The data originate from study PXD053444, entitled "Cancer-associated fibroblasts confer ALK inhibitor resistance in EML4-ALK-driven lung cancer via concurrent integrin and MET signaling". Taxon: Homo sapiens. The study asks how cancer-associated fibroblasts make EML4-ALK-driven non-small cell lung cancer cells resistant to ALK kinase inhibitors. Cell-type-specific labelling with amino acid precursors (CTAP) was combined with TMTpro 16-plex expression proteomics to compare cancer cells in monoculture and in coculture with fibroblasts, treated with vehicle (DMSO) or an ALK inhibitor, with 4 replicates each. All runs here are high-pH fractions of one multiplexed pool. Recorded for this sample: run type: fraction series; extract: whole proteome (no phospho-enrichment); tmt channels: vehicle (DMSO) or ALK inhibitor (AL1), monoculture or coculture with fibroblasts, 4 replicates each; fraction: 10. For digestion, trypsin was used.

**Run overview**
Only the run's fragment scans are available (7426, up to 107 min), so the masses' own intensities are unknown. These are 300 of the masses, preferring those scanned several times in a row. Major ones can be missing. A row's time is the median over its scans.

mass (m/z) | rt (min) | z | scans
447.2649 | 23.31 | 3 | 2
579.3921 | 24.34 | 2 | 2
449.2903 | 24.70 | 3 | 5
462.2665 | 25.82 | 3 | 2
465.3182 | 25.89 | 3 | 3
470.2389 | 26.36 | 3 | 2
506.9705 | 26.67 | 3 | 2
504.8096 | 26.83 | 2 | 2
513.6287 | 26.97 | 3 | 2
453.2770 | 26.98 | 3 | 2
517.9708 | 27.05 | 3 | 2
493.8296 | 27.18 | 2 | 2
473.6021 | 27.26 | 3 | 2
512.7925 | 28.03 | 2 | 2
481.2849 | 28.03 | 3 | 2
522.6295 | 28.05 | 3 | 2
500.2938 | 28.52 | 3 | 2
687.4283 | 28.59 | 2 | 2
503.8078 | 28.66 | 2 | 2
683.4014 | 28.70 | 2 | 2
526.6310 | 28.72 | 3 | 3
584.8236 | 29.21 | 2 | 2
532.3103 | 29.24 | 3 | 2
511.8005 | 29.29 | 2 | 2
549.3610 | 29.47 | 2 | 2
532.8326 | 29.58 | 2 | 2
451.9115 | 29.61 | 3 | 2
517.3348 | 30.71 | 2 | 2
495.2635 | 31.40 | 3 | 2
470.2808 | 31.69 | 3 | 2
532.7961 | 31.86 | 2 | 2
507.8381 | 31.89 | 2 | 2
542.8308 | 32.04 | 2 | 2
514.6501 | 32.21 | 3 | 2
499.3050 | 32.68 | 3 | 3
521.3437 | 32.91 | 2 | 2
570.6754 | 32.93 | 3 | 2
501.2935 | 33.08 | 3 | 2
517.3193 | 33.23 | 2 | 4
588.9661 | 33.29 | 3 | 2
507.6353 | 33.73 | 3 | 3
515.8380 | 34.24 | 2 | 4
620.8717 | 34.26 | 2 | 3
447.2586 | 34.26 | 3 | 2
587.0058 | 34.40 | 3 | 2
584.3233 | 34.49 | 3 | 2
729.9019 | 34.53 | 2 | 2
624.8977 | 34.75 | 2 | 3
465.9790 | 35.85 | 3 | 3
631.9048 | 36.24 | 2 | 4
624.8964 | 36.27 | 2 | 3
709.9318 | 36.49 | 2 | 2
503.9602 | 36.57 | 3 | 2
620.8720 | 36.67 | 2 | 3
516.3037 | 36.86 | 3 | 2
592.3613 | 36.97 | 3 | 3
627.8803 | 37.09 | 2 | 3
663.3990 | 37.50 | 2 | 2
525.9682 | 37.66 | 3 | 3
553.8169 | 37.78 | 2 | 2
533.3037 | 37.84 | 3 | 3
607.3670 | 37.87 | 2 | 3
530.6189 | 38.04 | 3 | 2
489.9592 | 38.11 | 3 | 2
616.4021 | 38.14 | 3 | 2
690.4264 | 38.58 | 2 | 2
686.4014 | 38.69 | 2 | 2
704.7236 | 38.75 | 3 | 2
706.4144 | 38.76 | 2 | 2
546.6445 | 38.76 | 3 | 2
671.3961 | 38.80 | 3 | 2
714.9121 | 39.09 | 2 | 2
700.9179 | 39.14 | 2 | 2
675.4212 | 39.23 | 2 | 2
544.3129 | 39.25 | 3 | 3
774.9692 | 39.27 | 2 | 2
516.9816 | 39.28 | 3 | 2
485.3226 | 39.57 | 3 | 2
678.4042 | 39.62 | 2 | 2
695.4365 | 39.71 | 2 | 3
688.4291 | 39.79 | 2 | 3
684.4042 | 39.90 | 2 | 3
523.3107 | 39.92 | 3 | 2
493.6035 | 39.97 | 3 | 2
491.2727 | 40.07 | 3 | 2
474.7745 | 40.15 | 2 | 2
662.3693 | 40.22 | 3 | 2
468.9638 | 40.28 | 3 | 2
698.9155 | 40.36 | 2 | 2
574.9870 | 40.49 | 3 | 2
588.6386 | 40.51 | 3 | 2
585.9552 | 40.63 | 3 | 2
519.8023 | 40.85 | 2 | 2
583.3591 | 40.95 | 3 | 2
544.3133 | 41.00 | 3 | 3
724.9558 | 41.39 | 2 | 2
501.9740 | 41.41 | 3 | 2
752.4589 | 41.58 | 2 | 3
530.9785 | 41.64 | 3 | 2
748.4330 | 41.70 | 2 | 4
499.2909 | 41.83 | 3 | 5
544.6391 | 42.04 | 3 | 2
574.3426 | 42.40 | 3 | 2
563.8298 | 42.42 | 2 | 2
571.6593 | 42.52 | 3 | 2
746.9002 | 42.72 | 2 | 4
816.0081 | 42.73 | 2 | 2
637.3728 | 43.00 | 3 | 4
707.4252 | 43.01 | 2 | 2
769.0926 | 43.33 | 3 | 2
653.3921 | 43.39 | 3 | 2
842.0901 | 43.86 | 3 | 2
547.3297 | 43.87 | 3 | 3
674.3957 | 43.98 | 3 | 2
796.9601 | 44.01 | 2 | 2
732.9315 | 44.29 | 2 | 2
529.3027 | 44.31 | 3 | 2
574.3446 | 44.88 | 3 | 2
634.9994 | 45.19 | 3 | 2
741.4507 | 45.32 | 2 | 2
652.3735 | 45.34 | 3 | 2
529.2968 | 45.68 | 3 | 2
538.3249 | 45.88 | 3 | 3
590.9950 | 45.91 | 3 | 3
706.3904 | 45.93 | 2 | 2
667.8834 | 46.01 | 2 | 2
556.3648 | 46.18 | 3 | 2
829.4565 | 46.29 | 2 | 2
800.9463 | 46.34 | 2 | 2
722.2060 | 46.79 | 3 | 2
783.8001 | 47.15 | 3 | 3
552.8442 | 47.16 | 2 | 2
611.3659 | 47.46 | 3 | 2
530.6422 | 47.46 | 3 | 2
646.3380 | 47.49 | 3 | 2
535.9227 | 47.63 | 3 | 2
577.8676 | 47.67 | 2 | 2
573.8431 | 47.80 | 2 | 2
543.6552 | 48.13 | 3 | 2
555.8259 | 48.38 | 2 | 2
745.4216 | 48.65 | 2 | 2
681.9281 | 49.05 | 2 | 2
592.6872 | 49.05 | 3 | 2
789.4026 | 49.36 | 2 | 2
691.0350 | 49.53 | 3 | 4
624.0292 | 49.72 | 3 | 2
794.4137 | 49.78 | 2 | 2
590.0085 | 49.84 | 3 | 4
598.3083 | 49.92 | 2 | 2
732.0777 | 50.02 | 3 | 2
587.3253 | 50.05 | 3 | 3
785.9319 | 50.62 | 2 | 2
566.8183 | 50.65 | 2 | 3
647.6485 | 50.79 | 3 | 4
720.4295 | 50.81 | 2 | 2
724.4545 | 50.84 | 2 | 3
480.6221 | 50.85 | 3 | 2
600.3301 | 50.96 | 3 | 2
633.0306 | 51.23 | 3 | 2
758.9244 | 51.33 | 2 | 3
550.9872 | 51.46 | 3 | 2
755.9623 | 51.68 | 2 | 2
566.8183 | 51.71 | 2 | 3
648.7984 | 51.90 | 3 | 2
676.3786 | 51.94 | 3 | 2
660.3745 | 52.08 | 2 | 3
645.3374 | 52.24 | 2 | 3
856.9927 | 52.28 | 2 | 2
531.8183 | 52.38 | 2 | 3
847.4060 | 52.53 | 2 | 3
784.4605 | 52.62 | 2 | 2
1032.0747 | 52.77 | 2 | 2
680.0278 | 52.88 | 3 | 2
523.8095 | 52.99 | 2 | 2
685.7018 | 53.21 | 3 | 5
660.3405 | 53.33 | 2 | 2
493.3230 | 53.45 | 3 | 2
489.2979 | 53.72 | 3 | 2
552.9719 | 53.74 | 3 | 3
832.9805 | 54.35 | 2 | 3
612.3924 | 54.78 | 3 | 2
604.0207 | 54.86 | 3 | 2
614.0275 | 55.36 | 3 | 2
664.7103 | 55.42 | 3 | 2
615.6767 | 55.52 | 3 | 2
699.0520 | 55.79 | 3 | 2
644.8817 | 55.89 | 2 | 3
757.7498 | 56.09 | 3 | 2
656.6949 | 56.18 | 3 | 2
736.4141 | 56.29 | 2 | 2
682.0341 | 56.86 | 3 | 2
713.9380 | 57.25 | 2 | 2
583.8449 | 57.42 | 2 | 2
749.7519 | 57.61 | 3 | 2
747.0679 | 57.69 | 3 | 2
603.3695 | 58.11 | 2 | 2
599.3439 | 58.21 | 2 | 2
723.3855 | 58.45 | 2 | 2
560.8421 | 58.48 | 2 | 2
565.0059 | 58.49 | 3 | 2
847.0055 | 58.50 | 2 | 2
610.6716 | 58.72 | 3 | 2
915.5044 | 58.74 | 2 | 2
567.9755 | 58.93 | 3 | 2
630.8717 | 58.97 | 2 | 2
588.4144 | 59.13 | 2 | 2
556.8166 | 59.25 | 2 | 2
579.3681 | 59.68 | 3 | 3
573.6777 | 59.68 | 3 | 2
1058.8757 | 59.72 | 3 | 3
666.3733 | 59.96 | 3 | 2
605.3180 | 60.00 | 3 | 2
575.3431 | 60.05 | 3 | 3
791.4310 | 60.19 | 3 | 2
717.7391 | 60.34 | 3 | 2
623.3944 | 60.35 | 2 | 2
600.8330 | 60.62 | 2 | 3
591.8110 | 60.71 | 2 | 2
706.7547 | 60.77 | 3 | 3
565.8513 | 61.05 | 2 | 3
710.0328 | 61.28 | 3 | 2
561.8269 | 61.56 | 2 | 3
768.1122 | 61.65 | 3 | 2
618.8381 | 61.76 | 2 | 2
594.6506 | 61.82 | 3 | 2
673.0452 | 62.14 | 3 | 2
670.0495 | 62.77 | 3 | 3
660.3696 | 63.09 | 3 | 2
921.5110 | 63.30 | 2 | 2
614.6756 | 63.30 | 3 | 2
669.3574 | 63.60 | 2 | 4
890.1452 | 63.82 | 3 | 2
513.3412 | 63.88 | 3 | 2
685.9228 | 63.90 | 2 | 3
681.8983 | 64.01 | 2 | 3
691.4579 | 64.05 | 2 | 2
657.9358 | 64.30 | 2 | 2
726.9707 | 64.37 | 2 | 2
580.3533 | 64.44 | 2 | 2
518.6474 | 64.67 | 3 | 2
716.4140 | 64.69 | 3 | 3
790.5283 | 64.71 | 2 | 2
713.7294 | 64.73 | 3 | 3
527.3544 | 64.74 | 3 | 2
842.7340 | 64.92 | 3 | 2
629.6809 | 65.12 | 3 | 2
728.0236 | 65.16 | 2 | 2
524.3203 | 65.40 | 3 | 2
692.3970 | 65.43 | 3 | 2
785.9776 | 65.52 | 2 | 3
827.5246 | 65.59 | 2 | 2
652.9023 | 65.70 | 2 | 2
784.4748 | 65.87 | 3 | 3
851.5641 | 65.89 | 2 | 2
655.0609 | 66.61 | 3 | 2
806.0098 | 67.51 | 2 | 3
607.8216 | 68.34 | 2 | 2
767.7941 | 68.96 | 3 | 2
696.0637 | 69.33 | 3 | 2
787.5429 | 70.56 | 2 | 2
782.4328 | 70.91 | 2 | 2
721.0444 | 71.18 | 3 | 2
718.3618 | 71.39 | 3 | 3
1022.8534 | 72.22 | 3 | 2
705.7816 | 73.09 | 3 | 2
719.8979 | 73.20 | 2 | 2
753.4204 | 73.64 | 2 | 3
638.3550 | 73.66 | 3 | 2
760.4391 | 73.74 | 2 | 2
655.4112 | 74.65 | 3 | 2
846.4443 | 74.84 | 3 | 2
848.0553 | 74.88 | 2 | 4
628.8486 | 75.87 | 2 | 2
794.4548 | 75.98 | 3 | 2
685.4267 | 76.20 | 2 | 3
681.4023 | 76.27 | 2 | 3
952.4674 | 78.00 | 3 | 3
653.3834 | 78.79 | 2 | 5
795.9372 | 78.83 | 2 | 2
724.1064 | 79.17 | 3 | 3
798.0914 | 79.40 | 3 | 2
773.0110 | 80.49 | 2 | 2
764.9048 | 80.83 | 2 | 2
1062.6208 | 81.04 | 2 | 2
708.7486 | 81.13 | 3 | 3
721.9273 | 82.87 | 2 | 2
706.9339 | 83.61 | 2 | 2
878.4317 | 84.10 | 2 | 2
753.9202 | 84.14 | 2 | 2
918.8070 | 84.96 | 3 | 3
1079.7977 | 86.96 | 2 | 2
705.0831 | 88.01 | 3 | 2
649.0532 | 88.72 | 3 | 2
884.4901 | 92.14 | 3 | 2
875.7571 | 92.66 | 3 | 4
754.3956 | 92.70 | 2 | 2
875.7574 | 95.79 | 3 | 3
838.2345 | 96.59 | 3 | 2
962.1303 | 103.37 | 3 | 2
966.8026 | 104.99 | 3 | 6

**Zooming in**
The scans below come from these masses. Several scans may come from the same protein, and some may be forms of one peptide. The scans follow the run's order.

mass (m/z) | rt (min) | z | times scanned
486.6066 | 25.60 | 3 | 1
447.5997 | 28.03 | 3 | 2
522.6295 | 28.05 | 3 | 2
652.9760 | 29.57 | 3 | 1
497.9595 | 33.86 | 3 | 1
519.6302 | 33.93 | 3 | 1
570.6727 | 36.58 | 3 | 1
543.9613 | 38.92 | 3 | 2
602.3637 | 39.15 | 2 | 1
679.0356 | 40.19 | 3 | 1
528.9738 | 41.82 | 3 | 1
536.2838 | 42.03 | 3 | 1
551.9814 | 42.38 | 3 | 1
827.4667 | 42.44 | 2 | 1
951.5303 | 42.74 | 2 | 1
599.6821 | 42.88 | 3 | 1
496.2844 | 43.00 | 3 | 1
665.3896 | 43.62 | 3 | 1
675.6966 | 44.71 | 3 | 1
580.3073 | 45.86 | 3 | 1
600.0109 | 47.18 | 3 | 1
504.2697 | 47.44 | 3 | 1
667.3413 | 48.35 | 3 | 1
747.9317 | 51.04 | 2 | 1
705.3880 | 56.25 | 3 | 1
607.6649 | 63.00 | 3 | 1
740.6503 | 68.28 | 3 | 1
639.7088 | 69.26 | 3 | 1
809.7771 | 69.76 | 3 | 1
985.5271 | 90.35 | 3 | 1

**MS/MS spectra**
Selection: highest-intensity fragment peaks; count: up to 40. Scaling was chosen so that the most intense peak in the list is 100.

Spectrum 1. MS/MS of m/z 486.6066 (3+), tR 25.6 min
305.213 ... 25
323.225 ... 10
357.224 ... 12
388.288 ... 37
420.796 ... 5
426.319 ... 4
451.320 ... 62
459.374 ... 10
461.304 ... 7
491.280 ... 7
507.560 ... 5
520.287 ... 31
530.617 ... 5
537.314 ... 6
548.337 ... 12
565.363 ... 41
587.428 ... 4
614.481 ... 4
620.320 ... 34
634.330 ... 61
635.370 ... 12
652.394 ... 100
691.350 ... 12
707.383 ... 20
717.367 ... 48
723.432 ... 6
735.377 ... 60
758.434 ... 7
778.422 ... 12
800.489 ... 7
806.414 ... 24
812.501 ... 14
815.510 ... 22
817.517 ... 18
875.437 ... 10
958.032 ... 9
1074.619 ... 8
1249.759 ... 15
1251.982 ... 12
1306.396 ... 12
Peptide matches:
  RLSYNTASNK(tmtpro)	0.99
From: Large ribosomal subunit protein eL34 (RPL34, P49207)
Fragment annotation: 451.320 = y1 | 565.363 = y2 | 652.394 = y3 | 723.432 = y4 | 357.224 = b3 | 520.287 = b4 | 634.330 = b5 | 735.377 = b6 | 806.414 = b7 | 548.337 = y2-NH3 | 635.370 = y3-NH3 | 717.367 = b6-H2O | 875.437 = b8-H2O | 707.383 = a6 | 778.422 = a7 | 305.213 = whole tag

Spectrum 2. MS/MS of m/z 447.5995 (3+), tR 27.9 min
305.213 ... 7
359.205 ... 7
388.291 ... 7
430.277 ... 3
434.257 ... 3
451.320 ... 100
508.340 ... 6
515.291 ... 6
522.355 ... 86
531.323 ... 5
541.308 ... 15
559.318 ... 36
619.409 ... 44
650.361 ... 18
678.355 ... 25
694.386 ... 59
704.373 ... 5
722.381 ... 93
Peptide matches:
  (tmtpro)-ASMQPAK(tmtpro)	0.60
From: Protein ZNF365 (ZNF365, Q70YC5), if the peptide is right
Fragment annotation: 451.320 = y1 | 522.355 = y2 | 619.409 = y3 | 722.381 = b4 | 704.373 = b4-H2O | 694.386 = a4 | 305.213 = whole tag

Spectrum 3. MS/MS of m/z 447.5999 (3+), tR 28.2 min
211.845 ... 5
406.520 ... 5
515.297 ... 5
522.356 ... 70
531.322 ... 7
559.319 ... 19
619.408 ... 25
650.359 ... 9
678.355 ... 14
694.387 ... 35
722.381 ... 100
Peptide matches:
  (tmtpro)-ASMQPAK(tmtpro)	0.40
From: Protein ZNF365 (ZNF365, Q70YC5), if the peptide is right
Fragment annotation: 522.356 = y2 | 619.408 = y3 | 722.381 = b4 | 694.387 = a4

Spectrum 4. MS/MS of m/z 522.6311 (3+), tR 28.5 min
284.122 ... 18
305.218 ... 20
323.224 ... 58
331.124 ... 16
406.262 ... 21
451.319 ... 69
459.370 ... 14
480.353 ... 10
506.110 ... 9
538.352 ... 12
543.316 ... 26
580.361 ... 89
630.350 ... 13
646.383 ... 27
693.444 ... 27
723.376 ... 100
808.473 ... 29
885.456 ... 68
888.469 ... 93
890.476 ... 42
Peptide matches:
  (tmtpro)-THSQDIEK(tmtpro)	0.99
From: Tyrosine-protein kinase Fes/Fps (FES, P07332)
Fragment annotation: 451.319 = y1 | 580.361 = y2 | 693.444 = y3 | 808.473 = y4 | 406.262 = b1 | 543.316 = b2 | 630.350 = b3 | 331.124 = int. SQD

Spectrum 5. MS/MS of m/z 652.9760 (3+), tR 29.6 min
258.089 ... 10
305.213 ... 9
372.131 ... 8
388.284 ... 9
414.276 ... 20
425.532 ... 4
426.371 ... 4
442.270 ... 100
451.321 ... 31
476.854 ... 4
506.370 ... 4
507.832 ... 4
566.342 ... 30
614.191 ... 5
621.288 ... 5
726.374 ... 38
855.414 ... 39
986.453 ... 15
Peptide matches:
  (tmtpro)-HPC(cam)NASMEC(cam)DK(tmtpro)	0.99
From: Zinc finger protein 330 (ZNF330, Q9Y3S2)
Fragment annotation: 451.321 = y1 | 566.342 = y2 | 726.374 = y3 | 855.414 = y4 | 986.453 = y5 | 442.270 = b1 | 414.276 = a1 | 258.089 = int. PC(cam) | 372.131 = int. PC(cam)N | 305.213 = whole tag

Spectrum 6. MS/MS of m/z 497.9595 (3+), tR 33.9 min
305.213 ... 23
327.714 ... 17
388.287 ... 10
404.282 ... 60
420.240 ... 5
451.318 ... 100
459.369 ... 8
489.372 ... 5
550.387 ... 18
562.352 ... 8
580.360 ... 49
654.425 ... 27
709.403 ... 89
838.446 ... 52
Peptide matches:
  (tmtpro)-VLHEEEK(tmtpro)	0.99
From: G protein pathway suppressor 2 (GPS2, Q13227)
Fragment annotation: 451.318 = y1 | 580.360 = y2 | 709.403 = y3 | 838.446 = y4 | 404.282 = b1 | 654.425 = b3 | 327.714 = b3²⁺ | 562.352 = y2-H2O | 489.372 = a2 | 305.213 = whole tag

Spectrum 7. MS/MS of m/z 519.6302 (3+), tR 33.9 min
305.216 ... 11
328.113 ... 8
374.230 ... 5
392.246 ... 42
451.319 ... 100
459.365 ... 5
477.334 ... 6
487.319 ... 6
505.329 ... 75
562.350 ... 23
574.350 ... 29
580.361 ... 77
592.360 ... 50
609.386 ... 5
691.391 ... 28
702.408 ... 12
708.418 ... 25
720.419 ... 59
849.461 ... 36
Peptide matches:
  (tmtpro)-SISQEQEK(tmtpro)	0.99
From: TBC1 domain family member 15 (TBC1D15, Q8TC07)
Fragment annotation: 451.319 = y1 | 580.361 = y2 | 708.418 = y3 | 392.246 = b1 | 505.329 = b2 | 592.360 = b3 | 720.419 = b4 | 849.461 = b5 | 562.350 = y2-H2O | 691.391 = y3-NH3 | 487.319 = b2-H2O | 574.350 = b3-H2O | 702.408 = b4-H2O | 477.334 = a2 | 305.216 = whole tag

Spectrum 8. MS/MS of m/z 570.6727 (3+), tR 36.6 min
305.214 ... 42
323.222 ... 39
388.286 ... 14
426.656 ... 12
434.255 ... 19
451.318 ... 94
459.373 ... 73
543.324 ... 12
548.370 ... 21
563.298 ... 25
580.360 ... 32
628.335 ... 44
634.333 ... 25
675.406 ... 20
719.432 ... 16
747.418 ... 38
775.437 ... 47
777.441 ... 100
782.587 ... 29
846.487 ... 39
Peptide matches:
  (tmtpro)-EEALVQREK(tmtpro)	0.98
From: Hsp90 co-chaperone Cdc37-like 1 (CDC37L1, Q7L3B6)
Fragment annotation: 451.318 = y1 | 580.360 = y2 | 434.255 = b1 | 563.298 = b2 | 634.333 = b3 | 747.418 = b4 | 846.487 = b5 | 719.432 = y3-NH3 | 305.214 = whole tag

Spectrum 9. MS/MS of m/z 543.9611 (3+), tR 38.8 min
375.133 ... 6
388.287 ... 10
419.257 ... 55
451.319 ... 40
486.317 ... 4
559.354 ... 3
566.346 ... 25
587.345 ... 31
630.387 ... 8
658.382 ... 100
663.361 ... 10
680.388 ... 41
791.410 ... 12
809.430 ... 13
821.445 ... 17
Peptide matches:
  (tmtpro)-NPAAYENDK(tmtpro)	0.99
From: Cytochrome b-c1 complex subunit 8 (UQCRQ, O14949)
Fragment annotation: 451.319 = y1 | 566.346 = y2 | 680.388 = y3 | 809.430 = y4 | 419.257 = b1 | 587.345 = b3 | 658.382 = b4 | 821.445 = b5 | 663.361 = y3-NH3 | 559.354 = a3 | 630.387 = a4

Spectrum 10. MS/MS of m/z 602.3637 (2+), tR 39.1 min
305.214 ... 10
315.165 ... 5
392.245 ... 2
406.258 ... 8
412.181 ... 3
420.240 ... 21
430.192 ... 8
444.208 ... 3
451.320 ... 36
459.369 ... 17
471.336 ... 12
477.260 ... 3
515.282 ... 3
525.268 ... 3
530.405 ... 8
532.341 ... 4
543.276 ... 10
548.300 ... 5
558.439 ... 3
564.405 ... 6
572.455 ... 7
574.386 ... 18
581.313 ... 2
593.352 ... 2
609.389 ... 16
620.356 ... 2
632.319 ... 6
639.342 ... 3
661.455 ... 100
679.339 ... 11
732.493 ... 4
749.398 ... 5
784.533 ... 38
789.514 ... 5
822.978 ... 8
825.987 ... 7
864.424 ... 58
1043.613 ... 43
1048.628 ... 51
Peptide matches: no reliable match

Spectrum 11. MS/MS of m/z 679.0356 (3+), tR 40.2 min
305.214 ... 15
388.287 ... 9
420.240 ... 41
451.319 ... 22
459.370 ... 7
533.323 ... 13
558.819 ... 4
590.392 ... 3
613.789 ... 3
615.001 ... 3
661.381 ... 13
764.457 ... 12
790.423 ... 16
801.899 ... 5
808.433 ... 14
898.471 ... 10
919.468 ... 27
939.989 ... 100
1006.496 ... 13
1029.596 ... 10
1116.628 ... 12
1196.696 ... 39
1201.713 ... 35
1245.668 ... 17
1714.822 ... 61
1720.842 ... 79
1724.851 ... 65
Peptide matches:
  (tmtpro)-DIQEESTFSSRK(tmtpro)	0.99
From: Leucine-rich PPR motif-containing protein, mitochondrial (LRPPRC, P42704)
Fragment annotation: 451.319 = y1 | 1029.596 = y6 | 1116.628 = y7 | 558.819 = y7²⁺ | 1245.668 = y8 | 808.433 = y11²⁺ | 420.240 = b1 | 533.323 = b2 | 661.381 = b3 | 790.423 = b4 | 919.468 = b5 | 1006.496 = b6 | 590.392 = y2-NH3 | 764.457 = y4-NH3 | 305.214 = whole tag

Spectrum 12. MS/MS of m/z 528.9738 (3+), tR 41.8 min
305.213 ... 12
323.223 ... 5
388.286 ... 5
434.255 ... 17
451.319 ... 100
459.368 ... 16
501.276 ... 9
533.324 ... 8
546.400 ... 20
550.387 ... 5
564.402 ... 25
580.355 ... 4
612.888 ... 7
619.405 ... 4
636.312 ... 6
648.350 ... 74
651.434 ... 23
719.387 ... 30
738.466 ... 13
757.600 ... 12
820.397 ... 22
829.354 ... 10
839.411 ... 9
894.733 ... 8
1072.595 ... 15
Peptide matches:
  (tmtpro)-EVDAQSSLK(tmtpro)	0.99
From: Nesprin-1 (SYNE1, Q8NF91)
Fragment annotation: 451.319 = y1 | 564.402 = y2 | 651.434 = y3 | 738.466 = y4 | 434.255 = b1 | 533.324 = b2 | 648.350 = b3 | 719.387 = b4 | 305.213 = whole tag

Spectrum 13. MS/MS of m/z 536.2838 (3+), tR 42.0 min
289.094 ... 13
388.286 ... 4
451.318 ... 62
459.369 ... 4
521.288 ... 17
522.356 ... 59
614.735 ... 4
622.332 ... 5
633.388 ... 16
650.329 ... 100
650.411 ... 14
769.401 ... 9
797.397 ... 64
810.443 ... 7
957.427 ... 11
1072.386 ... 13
Peptide matches:
  (tmtpro)-TDEFC(cam)QAK(tmtpro)	0.99
From: LEM domain-containing protein 2 (LEMD2, Q8NC56)
Fragment annotation: 451.318 = y1 | 522.356 = y2 | 650.411 = y3 | 810.443 = y4 | 521.288 = b2 | 650.329 = b3 | 797.397 = b4 | 957.427 = b5 | 633.388 = y3-NH3 | 622.332 = a3 | 769.401 = a4 | 289.094 = int. C(cam)Q

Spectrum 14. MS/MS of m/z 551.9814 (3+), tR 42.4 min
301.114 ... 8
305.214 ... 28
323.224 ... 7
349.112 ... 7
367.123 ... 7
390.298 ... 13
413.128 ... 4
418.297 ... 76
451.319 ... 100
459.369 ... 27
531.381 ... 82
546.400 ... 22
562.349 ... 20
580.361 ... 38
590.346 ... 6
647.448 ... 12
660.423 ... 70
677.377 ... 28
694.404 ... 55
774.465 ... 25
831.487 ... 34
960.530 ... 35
Peptide matches:
  (tmtpro)-IIENGENEK(tmtpro)	0.99
From: Oligoribonuclease, mitochondrial (REXO2, Q9Y3B8)
Fragment annotation: 451.319 = y1 | 580.361 = y2 | 694.404 = y3 | 418.297 = b1 | 531.381 = b2 | 660.423 = b3 | 774.465 = b4 | 831.487 = b5 | 960.530 = b6 | 562.349 = y2-H2O | 677.377 = y3-NH3 | 390.298 = a1 | 301.114 = int. ENG | 305.214 = whole tag

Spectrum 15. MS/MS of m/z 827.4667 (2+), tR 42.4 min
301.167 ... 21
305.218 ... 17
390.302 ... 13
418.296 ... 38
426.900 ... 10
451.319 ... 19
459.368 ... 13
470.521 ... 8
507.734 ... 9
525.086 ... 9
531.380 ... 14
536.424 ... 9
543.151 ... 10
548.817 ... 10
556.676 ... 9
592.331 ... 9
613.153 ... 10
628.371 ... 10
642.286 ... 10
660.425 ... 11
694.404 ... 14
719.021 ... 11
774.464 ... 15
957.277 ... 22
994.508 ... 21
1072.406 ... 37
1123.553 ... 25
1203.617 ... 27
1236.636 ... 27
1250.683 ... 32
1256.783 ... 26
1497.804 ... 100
Same neutral mass as scan 14, in a different charge state and at about the same time. Recurring here: that scan's b1, b2, b3, b4, y1 and y3.
Peptide matches:
  (tmtpro)-IIENGENEK(tmtpro)	0.99
From: Oligoribonuclease, mitochondrial (REXO2, Q9Y3B8)
Fragment annotation: 451.319 = y1 | 694.404 = y3 | 994.508 = y6 | 1123.553 = y7 | 1236.636 = y8 | 418.296 = b1 | 531.380 = b2 | 660.425 = b3 | 774.464 = b4 | 1203.617 = b8 | 390.302 = a1

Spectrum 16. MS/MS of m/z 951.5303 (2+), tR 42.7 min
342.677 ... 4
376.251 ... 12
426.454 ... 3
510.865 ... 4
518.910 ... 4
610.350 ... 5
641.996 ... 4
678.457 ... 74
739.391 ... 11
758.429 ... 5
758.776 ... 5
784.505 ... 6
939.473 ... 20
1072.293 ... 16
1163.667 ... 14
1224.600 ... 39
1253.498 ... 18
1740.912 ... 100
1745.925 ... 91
Peptide matches:
  (tmtpro)-AAYEAELGDARK(tmtpro)	0.90
From: Prelamin-A/C (LMNA, P02545)
Fragment annotation: 678.457 = y3 | 1163.667 = y8 | 376.251 = b1 | 610.350 = b3 | 739.391 = b4 | 939.473 = b6 | 1224.600 = b9

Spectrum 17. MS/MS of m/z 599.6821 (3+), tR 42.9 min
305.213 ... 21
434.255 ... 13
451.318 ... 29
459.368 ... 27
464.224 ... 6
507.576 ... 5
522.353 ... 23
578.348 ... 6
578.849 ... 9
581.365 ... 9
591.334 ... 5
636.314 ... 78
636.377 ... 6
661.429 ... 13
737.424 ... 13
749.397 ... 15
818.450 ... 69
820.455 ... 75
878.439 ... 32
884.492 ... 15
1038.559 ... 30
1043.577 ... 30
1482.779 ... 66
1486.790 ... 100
Peptide matches:
  (tmtpro)-ESDIEQLRAK(tmtpro)	0.95
From: Rho-associated protein kinase 1 (ROCK1, Q13464)
Fragment annotation: 451.318 = y1 | 522.353 = y2 | 581.365 = y7²⁺ | 434.255 = b1 | 636.314 = b3 | 749.397 = b4 | 878.439 = b5 | 661.429 = y3-NH3 | 305.213 = whole tag

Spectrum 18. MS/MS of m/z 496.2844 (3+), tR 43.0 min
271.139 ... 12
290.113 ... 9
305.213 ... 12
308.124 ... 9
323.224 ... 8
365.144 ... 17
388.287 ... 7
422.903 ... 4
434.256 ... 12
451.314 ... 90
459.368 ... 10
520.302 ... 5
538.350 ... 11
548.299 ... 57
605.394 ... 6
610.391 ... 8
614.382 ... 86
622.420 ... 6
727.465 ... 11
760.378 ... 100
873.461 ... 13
Peptide matches:
  (tmtpro)-ENPDIYK(tmtpro)	0.98
From: WW domain-binding protein 11 (WBP11, Q9Y2W2)
Fragment annotation: 451.314 = y1 | 614.382 = y2 | 727.465 = y3 | 434.256 = b1 | 548.299 = b2 | 760.378 = b4 | 873.461 = b5 | 520.302 = a2 | 305.213 = whole tag

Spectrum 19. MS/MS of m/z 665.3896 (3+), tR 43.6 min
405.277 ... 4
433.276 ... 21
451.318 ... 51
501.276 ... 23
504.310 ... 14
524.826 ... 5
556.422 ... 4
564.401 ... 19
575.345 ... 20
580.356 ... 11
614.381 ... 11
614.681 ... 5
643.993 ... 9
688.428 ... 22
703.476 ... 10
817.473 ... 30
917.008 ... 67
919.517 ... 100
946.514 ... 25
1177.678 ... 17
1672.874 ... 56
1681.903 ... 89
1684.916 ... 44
Peptide matches:
  (tmtpro)-QAALEEEQARLK(tmtpro)	0.99
From: Phosphatidylinositol-binding clathrin assembly protein (PICALM, Q13492)
Fragment annotation: 451.318 = y1 | 564.401 = y2 | 524.826 = y6²⁺ | 1177.678 = y7 | 433.276 = b1 | 504.310 = b2 | 575.345 = b3 | 688.428 = b4 | 817.473 = b5 | 946.514 = b6 | 703.476 = y3-NH3 | 405.277 = a1

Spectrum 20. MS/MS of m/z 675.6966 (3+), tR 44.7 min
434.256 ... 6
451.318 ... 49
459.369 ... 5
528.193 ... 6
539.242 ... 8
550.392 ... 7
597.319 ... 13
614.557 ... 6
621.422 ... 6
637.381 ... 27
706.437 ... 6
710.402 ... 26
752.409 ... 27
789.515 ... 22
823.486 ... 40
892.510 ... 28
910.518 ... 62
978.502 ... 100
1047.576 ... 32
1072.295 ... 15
Peptide matches:
  (tmtpro)-EYILSHPEDGEK(tmtpro)	0.99
From: Dedicator of cytokinesis protein 4 (DOCK4, Q8N1I0)
Fragment annotation: 451.318 = y1 | 637.381 = y3 | 752.409 = y4 | 978.502 = y6 | 434.256 = b1 | 597.319 = b2 | 710.402 = b3 | 823.486 = b4 | 910.518 = b5 | 1047.576 = b6 | 892.510 = b5-H2O | 528.193 = int. PEDGE

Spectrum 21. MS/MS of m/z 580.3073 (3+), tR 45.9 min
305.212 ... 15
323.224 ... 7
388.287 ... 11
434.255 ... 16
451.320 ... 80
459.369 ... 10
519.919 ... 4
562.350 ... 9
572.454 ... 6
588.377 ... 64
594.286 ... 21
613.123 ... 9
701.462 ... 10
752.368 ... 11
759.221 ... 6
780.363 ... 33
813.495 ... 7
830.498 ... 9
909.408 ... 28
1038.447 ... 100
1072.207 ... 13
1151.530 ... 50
Peptide matches:
  (tmtpro)-EC(cam)WEELHK(tmtpro)	0.99
From: Calcium homeostasis modulator protein 5 (CALHM5, Q8N5C1)
Fragment annotation: 451.320 = y1 | 588.377 = y2 | 701.462 = y3 | 830.498 = y4 | 434.255 = b1 | 594.286 = b2 | 780.363 = b3 | 909.408 = b4 | 1038.447 = b5 | 1151.530 = b6 | 752.368 = a3 | 305.212 = whole tag

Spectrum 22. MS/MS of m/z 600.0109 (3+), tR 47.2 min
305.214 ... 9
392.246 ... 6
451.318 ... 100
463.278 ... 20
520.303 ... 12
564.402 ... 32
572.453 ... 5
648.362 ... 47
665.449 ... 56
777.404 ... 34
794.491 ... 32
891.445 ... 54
Peptide matches:
  (tmtpro)-SAGQENLETLK(tmtpro)	0.99
From: Nestin (NES, P48681)
Fragment annotation: 451.318 = y1 | 564.402 = y2 | 665.449 = y3 | 794.491 = y4 | 392.246 = b1 | 463.278 = b2 | 520.303 = b3 | 648.362 = b4 | 777.404 = b5 | 891.445 = b6 | 305.214 = whole tag

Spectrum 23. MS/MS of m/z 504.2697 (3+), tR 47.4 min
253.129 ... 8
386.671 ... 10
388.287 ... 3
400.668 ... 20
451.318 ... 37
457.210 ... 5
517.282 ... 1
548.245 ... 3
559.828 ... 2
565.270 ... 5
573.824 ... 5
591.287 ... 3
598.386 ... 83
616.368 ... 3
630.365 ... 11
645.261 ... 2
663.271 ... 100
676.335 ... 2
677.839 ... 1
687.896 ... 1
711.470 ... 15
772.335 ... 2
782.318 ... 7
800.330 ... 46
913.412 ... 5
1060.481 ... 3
Peptide matches:
  (ac)-ARDYDHLFK(tmtpro)	0.99
From: Ras-related protein Rab-35 (RAB35, Q15286)
Fragment annotation: 451.318 = y1 | 598.386 = y2 | 711.470 = y3 | 548.245 = b4 | 663.271 = b5 | 800.330 = b6 | 400.668 = b6²⁺ | 913.412 = b7 | 457.210 = b7²⁺ | 1060.481 = b8 | 253.129 = b2-NH3 | 645.261 = b5-H2O | 782.318 = b6-H2O | 772.335 = a6

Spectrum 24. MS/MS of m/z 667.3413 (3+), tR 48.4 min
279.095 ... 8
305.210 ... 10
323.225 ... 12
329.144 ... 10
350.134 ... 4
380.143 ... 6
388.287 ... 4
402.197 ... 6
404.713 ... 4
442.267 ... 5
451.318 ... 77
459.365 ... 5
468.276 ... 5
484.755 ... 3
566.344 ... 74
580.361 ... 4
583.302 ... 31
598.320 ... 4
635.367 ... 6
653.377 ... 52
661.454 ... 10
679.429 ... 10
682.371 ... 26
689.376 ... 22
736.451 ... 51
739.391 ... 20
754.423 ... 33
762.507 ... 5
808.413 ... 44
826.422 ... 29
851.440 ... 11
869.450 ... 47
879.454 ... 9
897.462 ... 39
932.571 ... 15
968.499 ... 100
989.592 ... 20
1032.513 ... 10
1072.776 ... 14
Peptide matches:
  (tmtpro)-YDVGSAAYDTSDK(tmtpro)	0.99
From: Synaptojanin-2 (SYNJ2, O15056)
Fragment annotation: 451.318 = y1 | 566.344 = y2 | 653.377 = y3 | 754.423 = y4 | 869.450 = y5 | 1032.513 = y6 | 468.276 = b1 | 583.302 = b2 | 682.371 = b3 | 739.391 = b4 | 826.422 = b5 | 897.462 = b6 | 968.499 = b7 | 635.367 = y3-H2O | 851.440 = y5-H2O | 808.413 = b5-H2O | 879.454 = b6-H2O | 279.095 = int. YD | 350.134 = int. AYD | 380.143 = int. YDT

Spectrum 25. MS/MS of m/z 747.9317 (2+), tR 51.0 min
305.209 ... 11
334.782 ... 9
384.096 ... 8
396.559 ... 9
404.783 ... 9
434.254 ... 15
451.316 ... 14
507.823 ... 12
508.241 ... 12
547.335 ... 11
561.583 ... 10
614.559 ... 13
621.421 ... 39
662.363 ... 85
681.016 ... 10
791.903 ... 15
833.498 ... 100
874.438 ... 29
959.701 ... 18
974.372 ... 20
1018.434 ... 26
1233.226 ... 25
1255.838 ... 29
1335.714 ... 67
Peptide matches:
  (tmtpro)-ELDPDGLK(tmtpro)	0.95
From: Protein OS-9 (OS9, Q13438)
Fragment annotation: 451.316 = y1 | 621.421 = y3 | 833.498 = y5 | 434.254 = b1 | 547.335 = b2 | 662.363 = b3 | 874.438 = b5 | 305.209 = whole tag

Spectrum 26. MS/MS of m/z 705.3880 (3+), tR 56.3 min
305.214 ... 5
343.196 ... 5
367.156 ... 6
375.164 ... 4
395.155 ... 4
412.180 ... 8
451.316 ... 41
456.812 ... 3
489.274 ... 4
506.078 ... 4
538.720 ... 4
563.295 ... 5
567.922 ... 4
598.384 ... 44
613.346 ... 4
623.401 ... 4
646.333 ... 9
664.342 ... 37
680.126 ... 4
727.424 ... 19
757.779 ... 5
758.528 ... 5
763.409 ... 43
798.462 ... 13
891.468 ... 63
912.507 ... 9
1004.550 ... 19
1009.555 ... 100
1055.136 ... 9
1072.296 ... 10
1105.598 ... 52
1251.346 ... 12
Peptide matches:
  (tmtpro)-EETVQLTPNAEFK(tmtpro)	0.99
From: Cas scaffolding protein family member 4 (CASS4, Q9NQ75)
Fragment annotation: 451.316 = y1 | 598.384 = y2 | 727.424 = y3 | 798.462 = y4 | 912.507 = y5 | 1009.555 = y6 | 563.295 = b2 | 664.342 = b3 | 763.409 = b4 | 891.468 = b5 | 1004.550 = b6 | 1105.598 = b7 | 646.333 = b3-H2O | 343.196 = int. QLT | 412.180 = int. PNAE | 305.214 = whole tag

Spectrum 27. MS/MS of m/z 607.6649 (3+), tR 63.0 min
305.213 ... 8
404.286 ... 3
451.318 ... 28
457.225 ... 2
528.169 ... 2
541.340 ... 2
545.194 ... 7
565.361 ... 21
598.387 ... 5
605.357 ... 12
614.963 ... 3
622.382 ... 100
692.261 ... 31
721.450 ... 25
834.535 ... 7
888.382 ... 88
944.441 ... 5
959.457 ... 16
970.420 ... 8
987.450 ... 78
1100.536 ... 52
Peptide matches:
  (tmtpro)-EM(ox)YQDLRNK(tmtpro)	0.95
From: Germinal-center associated nuclear protein (MCM3AP, O60318)
Fragment annotation: 451.318 = y1 | 565.361 = y2 | 721.450 = y3 | 834.535 = y4 | 987.450 = b5 | 1100.536 = b6 | 970.420 = b5-NH3 | 305.213 = whole tag

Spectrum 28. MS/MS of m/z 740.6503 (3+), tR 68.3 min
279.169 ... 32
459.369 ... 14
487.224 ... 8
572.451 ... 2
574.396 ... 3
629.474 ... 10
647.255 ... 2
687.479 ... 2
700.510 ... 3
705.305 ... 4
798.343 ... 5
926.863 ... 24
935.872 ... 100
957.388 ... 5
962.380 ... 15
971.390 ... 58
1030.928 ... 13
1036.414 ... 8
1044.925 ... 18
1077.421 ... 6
Peptide matches:
  QSRDC(cam)FGC(cam)LREWC(cam)DAFL	0.90
From: Barrier-to-autointegration factor (BANF1, O75531)
Fragment annotation: 279.169 = y2 | 487.224 = b4 | 647.255 = b5 | 705.305 = b11²⁺ | 798.343 = b12²⁺ | 935.872 = b14²⁺ | 971.390 = b15²⁺ | 1044.925 = b16²⁺ | 926.863 = b14-H2O²⁺ | 962.380 = b15-H2O²⁺ | 1036.414 = b16-NH3²⁺

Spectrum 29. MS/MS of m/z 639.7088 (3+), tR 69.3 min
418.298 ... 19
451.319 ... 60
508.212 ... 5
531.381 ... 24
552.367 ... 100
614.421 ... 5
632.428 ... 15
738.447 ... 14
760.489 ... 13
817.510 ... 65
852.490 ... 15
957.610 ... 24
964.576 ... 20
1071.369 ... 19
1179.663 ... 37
Peptide matches:
  (tmtpro)-LLTQGFTNWTK(tmtpro)	0.99
From: SWI/SNF-related matrix-associated actin-dependent regulator of chromatin subfamily A member 1 (SMARCA1, P28370)
Fragment annotation: 451.319 = y1 | 552.367 = y2 | 738.447 = y3 | 852.490 = y4 | 418.298 = b1 | 531.381 = b2 | 632.428 = b3 | 760.489 = b4 | 817.510 = b5 | 964.576 = b6 | 1179.663 = b8 | 614.421 = b3-H2O

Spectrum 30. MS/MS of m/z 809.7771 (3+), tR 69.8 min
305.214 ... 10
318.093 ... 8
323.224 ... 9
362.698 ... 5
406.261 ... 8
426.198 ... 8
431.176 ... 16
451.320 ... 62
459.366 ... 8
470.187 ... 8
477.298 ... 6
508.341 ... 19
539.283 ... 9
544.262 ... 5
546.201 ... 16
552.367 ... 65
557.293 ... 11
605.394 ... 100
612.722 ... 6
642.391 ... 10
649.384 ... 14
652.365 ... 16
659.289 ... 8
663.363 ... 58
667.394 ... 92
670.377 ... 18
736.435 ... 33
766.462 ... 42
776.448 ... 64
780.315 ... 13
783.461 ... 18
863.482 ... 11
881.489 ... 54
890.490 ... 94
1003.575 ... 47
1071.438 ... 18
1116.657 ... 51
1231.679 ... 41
Peptide matches:
  (tmtpro)-TAGELNLLDSDLDVDTK(tmtpro)	0.99
From: Synaptojanin-2 (SYNJ2, O15056)
Fragment annotation: 451.320 = y1 | 552.367 = y2 | 667.394 = y3 | 766.462 = y4 | 881.489 = y5 | 406.261 = b1 | 477.298 = b2 | 663.363 = b4 | 776.448 = b5 | 890.490 = b6 | 1003.575 = b7 | 1116.657 = b8 | 1231.679 = b9 | 649.384 = y3-H2O | 863.482 = y5-H2O | 318.093 = int. DSD | 431.176 = int. LDSD | 305.214 = whole tag

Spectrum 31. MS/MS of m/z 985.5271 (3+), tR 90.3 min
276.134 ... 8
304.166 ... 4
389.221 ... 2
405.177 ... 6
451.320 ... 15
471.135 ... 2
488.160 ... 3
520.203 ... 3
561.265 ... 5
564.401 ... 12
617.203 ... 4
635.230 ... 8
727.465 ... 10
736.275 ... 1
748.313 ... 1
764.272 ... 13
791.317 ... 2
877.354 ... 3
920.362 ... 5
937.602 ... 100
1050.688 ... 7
Peptide matches: not identified

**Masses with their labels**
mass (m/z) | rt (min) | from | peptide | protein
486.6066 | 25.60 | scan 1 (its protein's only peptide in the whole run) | RLSYNTASNK(tmtpro) | RPL34 (rests on one peptide)
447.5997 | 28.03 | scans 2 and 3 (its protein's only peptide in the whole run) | (tmtpro)-ASMQPAK(tmtpro) (uncertain) | ZNF365, if the peptide is right (rests on one peptide)
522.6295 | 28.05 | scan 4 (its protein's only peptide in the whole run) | (tmtpro)-THSQDIEK(tmtpro) | FES (rests on one peptide)
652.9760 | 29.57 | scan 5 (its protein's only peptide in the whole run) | (tmtpro)-HPC(cam)NASMEC(cam)DK(tmtpro) | ZNF330 (rests on one peptide)
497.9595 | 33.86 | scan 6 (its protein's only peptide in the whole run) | (tmtpro)-VLHEEEK(tmtpro) | GPS2 (rests on one peptide)
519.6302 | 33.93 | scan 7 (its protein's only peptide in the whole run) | (tmtpro)-SISQEQEK(tmtpro) | TBC1D15 (rests on one peptide)
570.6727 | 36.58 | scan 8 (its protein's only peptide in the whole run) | (tmtpro)-EEALVQREK(tmtpro) | CDC37L1 (rests on one peptide)
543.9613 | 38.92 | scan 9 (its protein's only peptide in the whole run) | (tmtpro)-NPAAYENDK(tmtpro) | UQCRQ (rests on one peptide)
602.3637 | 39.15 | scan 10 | not assigned | -
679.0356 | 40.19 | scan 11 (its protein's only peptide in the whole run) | (tmtpro)-DIQEESTFSSRK(tmtpro) | LRPPRC (rests on one peptide)
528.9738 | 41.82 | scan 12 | (tmtpro)-EVDAQSSLK(tmtpro) | SYNE1
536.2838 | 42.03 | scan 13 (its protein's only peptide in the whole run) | (tmtpro)-TDEFC(cam)QAK(tmtpro) | LEMD2 (rests on one peptide)
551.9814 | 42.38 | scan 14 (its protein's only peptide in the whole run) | (tmtpro)-IIENGENEK(tmtpro) | REXO2 (rests on one peptide)
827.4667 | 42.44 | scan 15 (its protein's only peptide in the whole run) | (tmtpro)-IIENGENEK(tmtpro) | REXO2 (rests on one peptide)
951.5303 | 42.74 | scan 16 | (tmtpro)-AAYEAELGDARK(tmtpro) | LMNA
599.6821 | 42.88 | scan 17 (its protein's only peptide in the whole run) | (tmtpro)-ESDIEQLRAK(tmtpro) | ROCK1 (rests on one peptide)
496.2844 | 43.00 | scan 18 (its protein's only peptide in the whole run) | (tmtpro)-ENPDIYK(tmtpro) | WBP11 (rests on one peptide)
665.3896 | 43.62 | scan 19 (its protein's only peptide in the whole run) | (tmtpro)-QAALEEEQARLK(tmtpro) | PICALM (rests on one peptide)
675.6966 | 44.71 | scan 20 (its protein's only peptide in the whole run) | (tmtpro)-EYILSHPEDGEK(tmtpro) | DOCK4 (rests on one peptide)
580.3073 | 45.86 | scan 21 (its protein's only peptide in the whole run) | (tmtpro)-EC(cam)WEELHK(tmtpro) | CALHM5 (rests on one peptide)
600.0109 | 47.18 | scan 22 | (tmtpro)-SAGQENLETLK(tmtpro) | NES
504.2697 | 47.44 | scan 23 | (ac)-ARDYDHLFK(tmtpro) | RAB35
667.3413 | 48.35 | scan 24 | (tmtpro)-YDVGSAAYDTSDK(tmtpro) | SYNJ2
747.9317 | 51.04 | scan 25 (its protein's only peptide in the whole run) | (tmtpro)-ELDPDGLK(tmtpro) | OS9 (rests on one peptide)
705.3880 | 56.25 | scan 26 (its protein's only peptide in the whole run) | (tmtpro)-EETVQLTPNAEFK(tmtpro) | CASS4 (rests on one peptide)
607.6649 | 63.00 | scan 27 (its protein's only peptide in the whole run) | (tmtpro)-EM(ox)YQDLRNK(tmtpro) | MCM3AP (rests on one peptide)
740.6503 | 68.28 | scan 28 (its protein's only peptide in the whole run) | QSRDC(cam)FGC(cam)LREWC(cam)DAFL | BANF1 (rests on one peptide)
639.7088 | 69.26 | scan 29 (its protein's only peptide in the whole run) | (tmtpro)-LLTQGFTNWTK(tmtpro) | SMARCA1 (rests on one peptide)
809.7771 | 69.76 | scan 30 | (tmtpro)-TAGELNLLDSDLDVDTK(tmtpro) | SYNJ2
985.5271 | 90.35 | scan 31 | not assigned | -

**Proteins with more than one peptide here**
- Scans 24 and 30: 2 peptides of Synaptojanin-2 (SYNJ2, O15056). These scans cover residues 782-794 and 816-832 of its 1496 residues.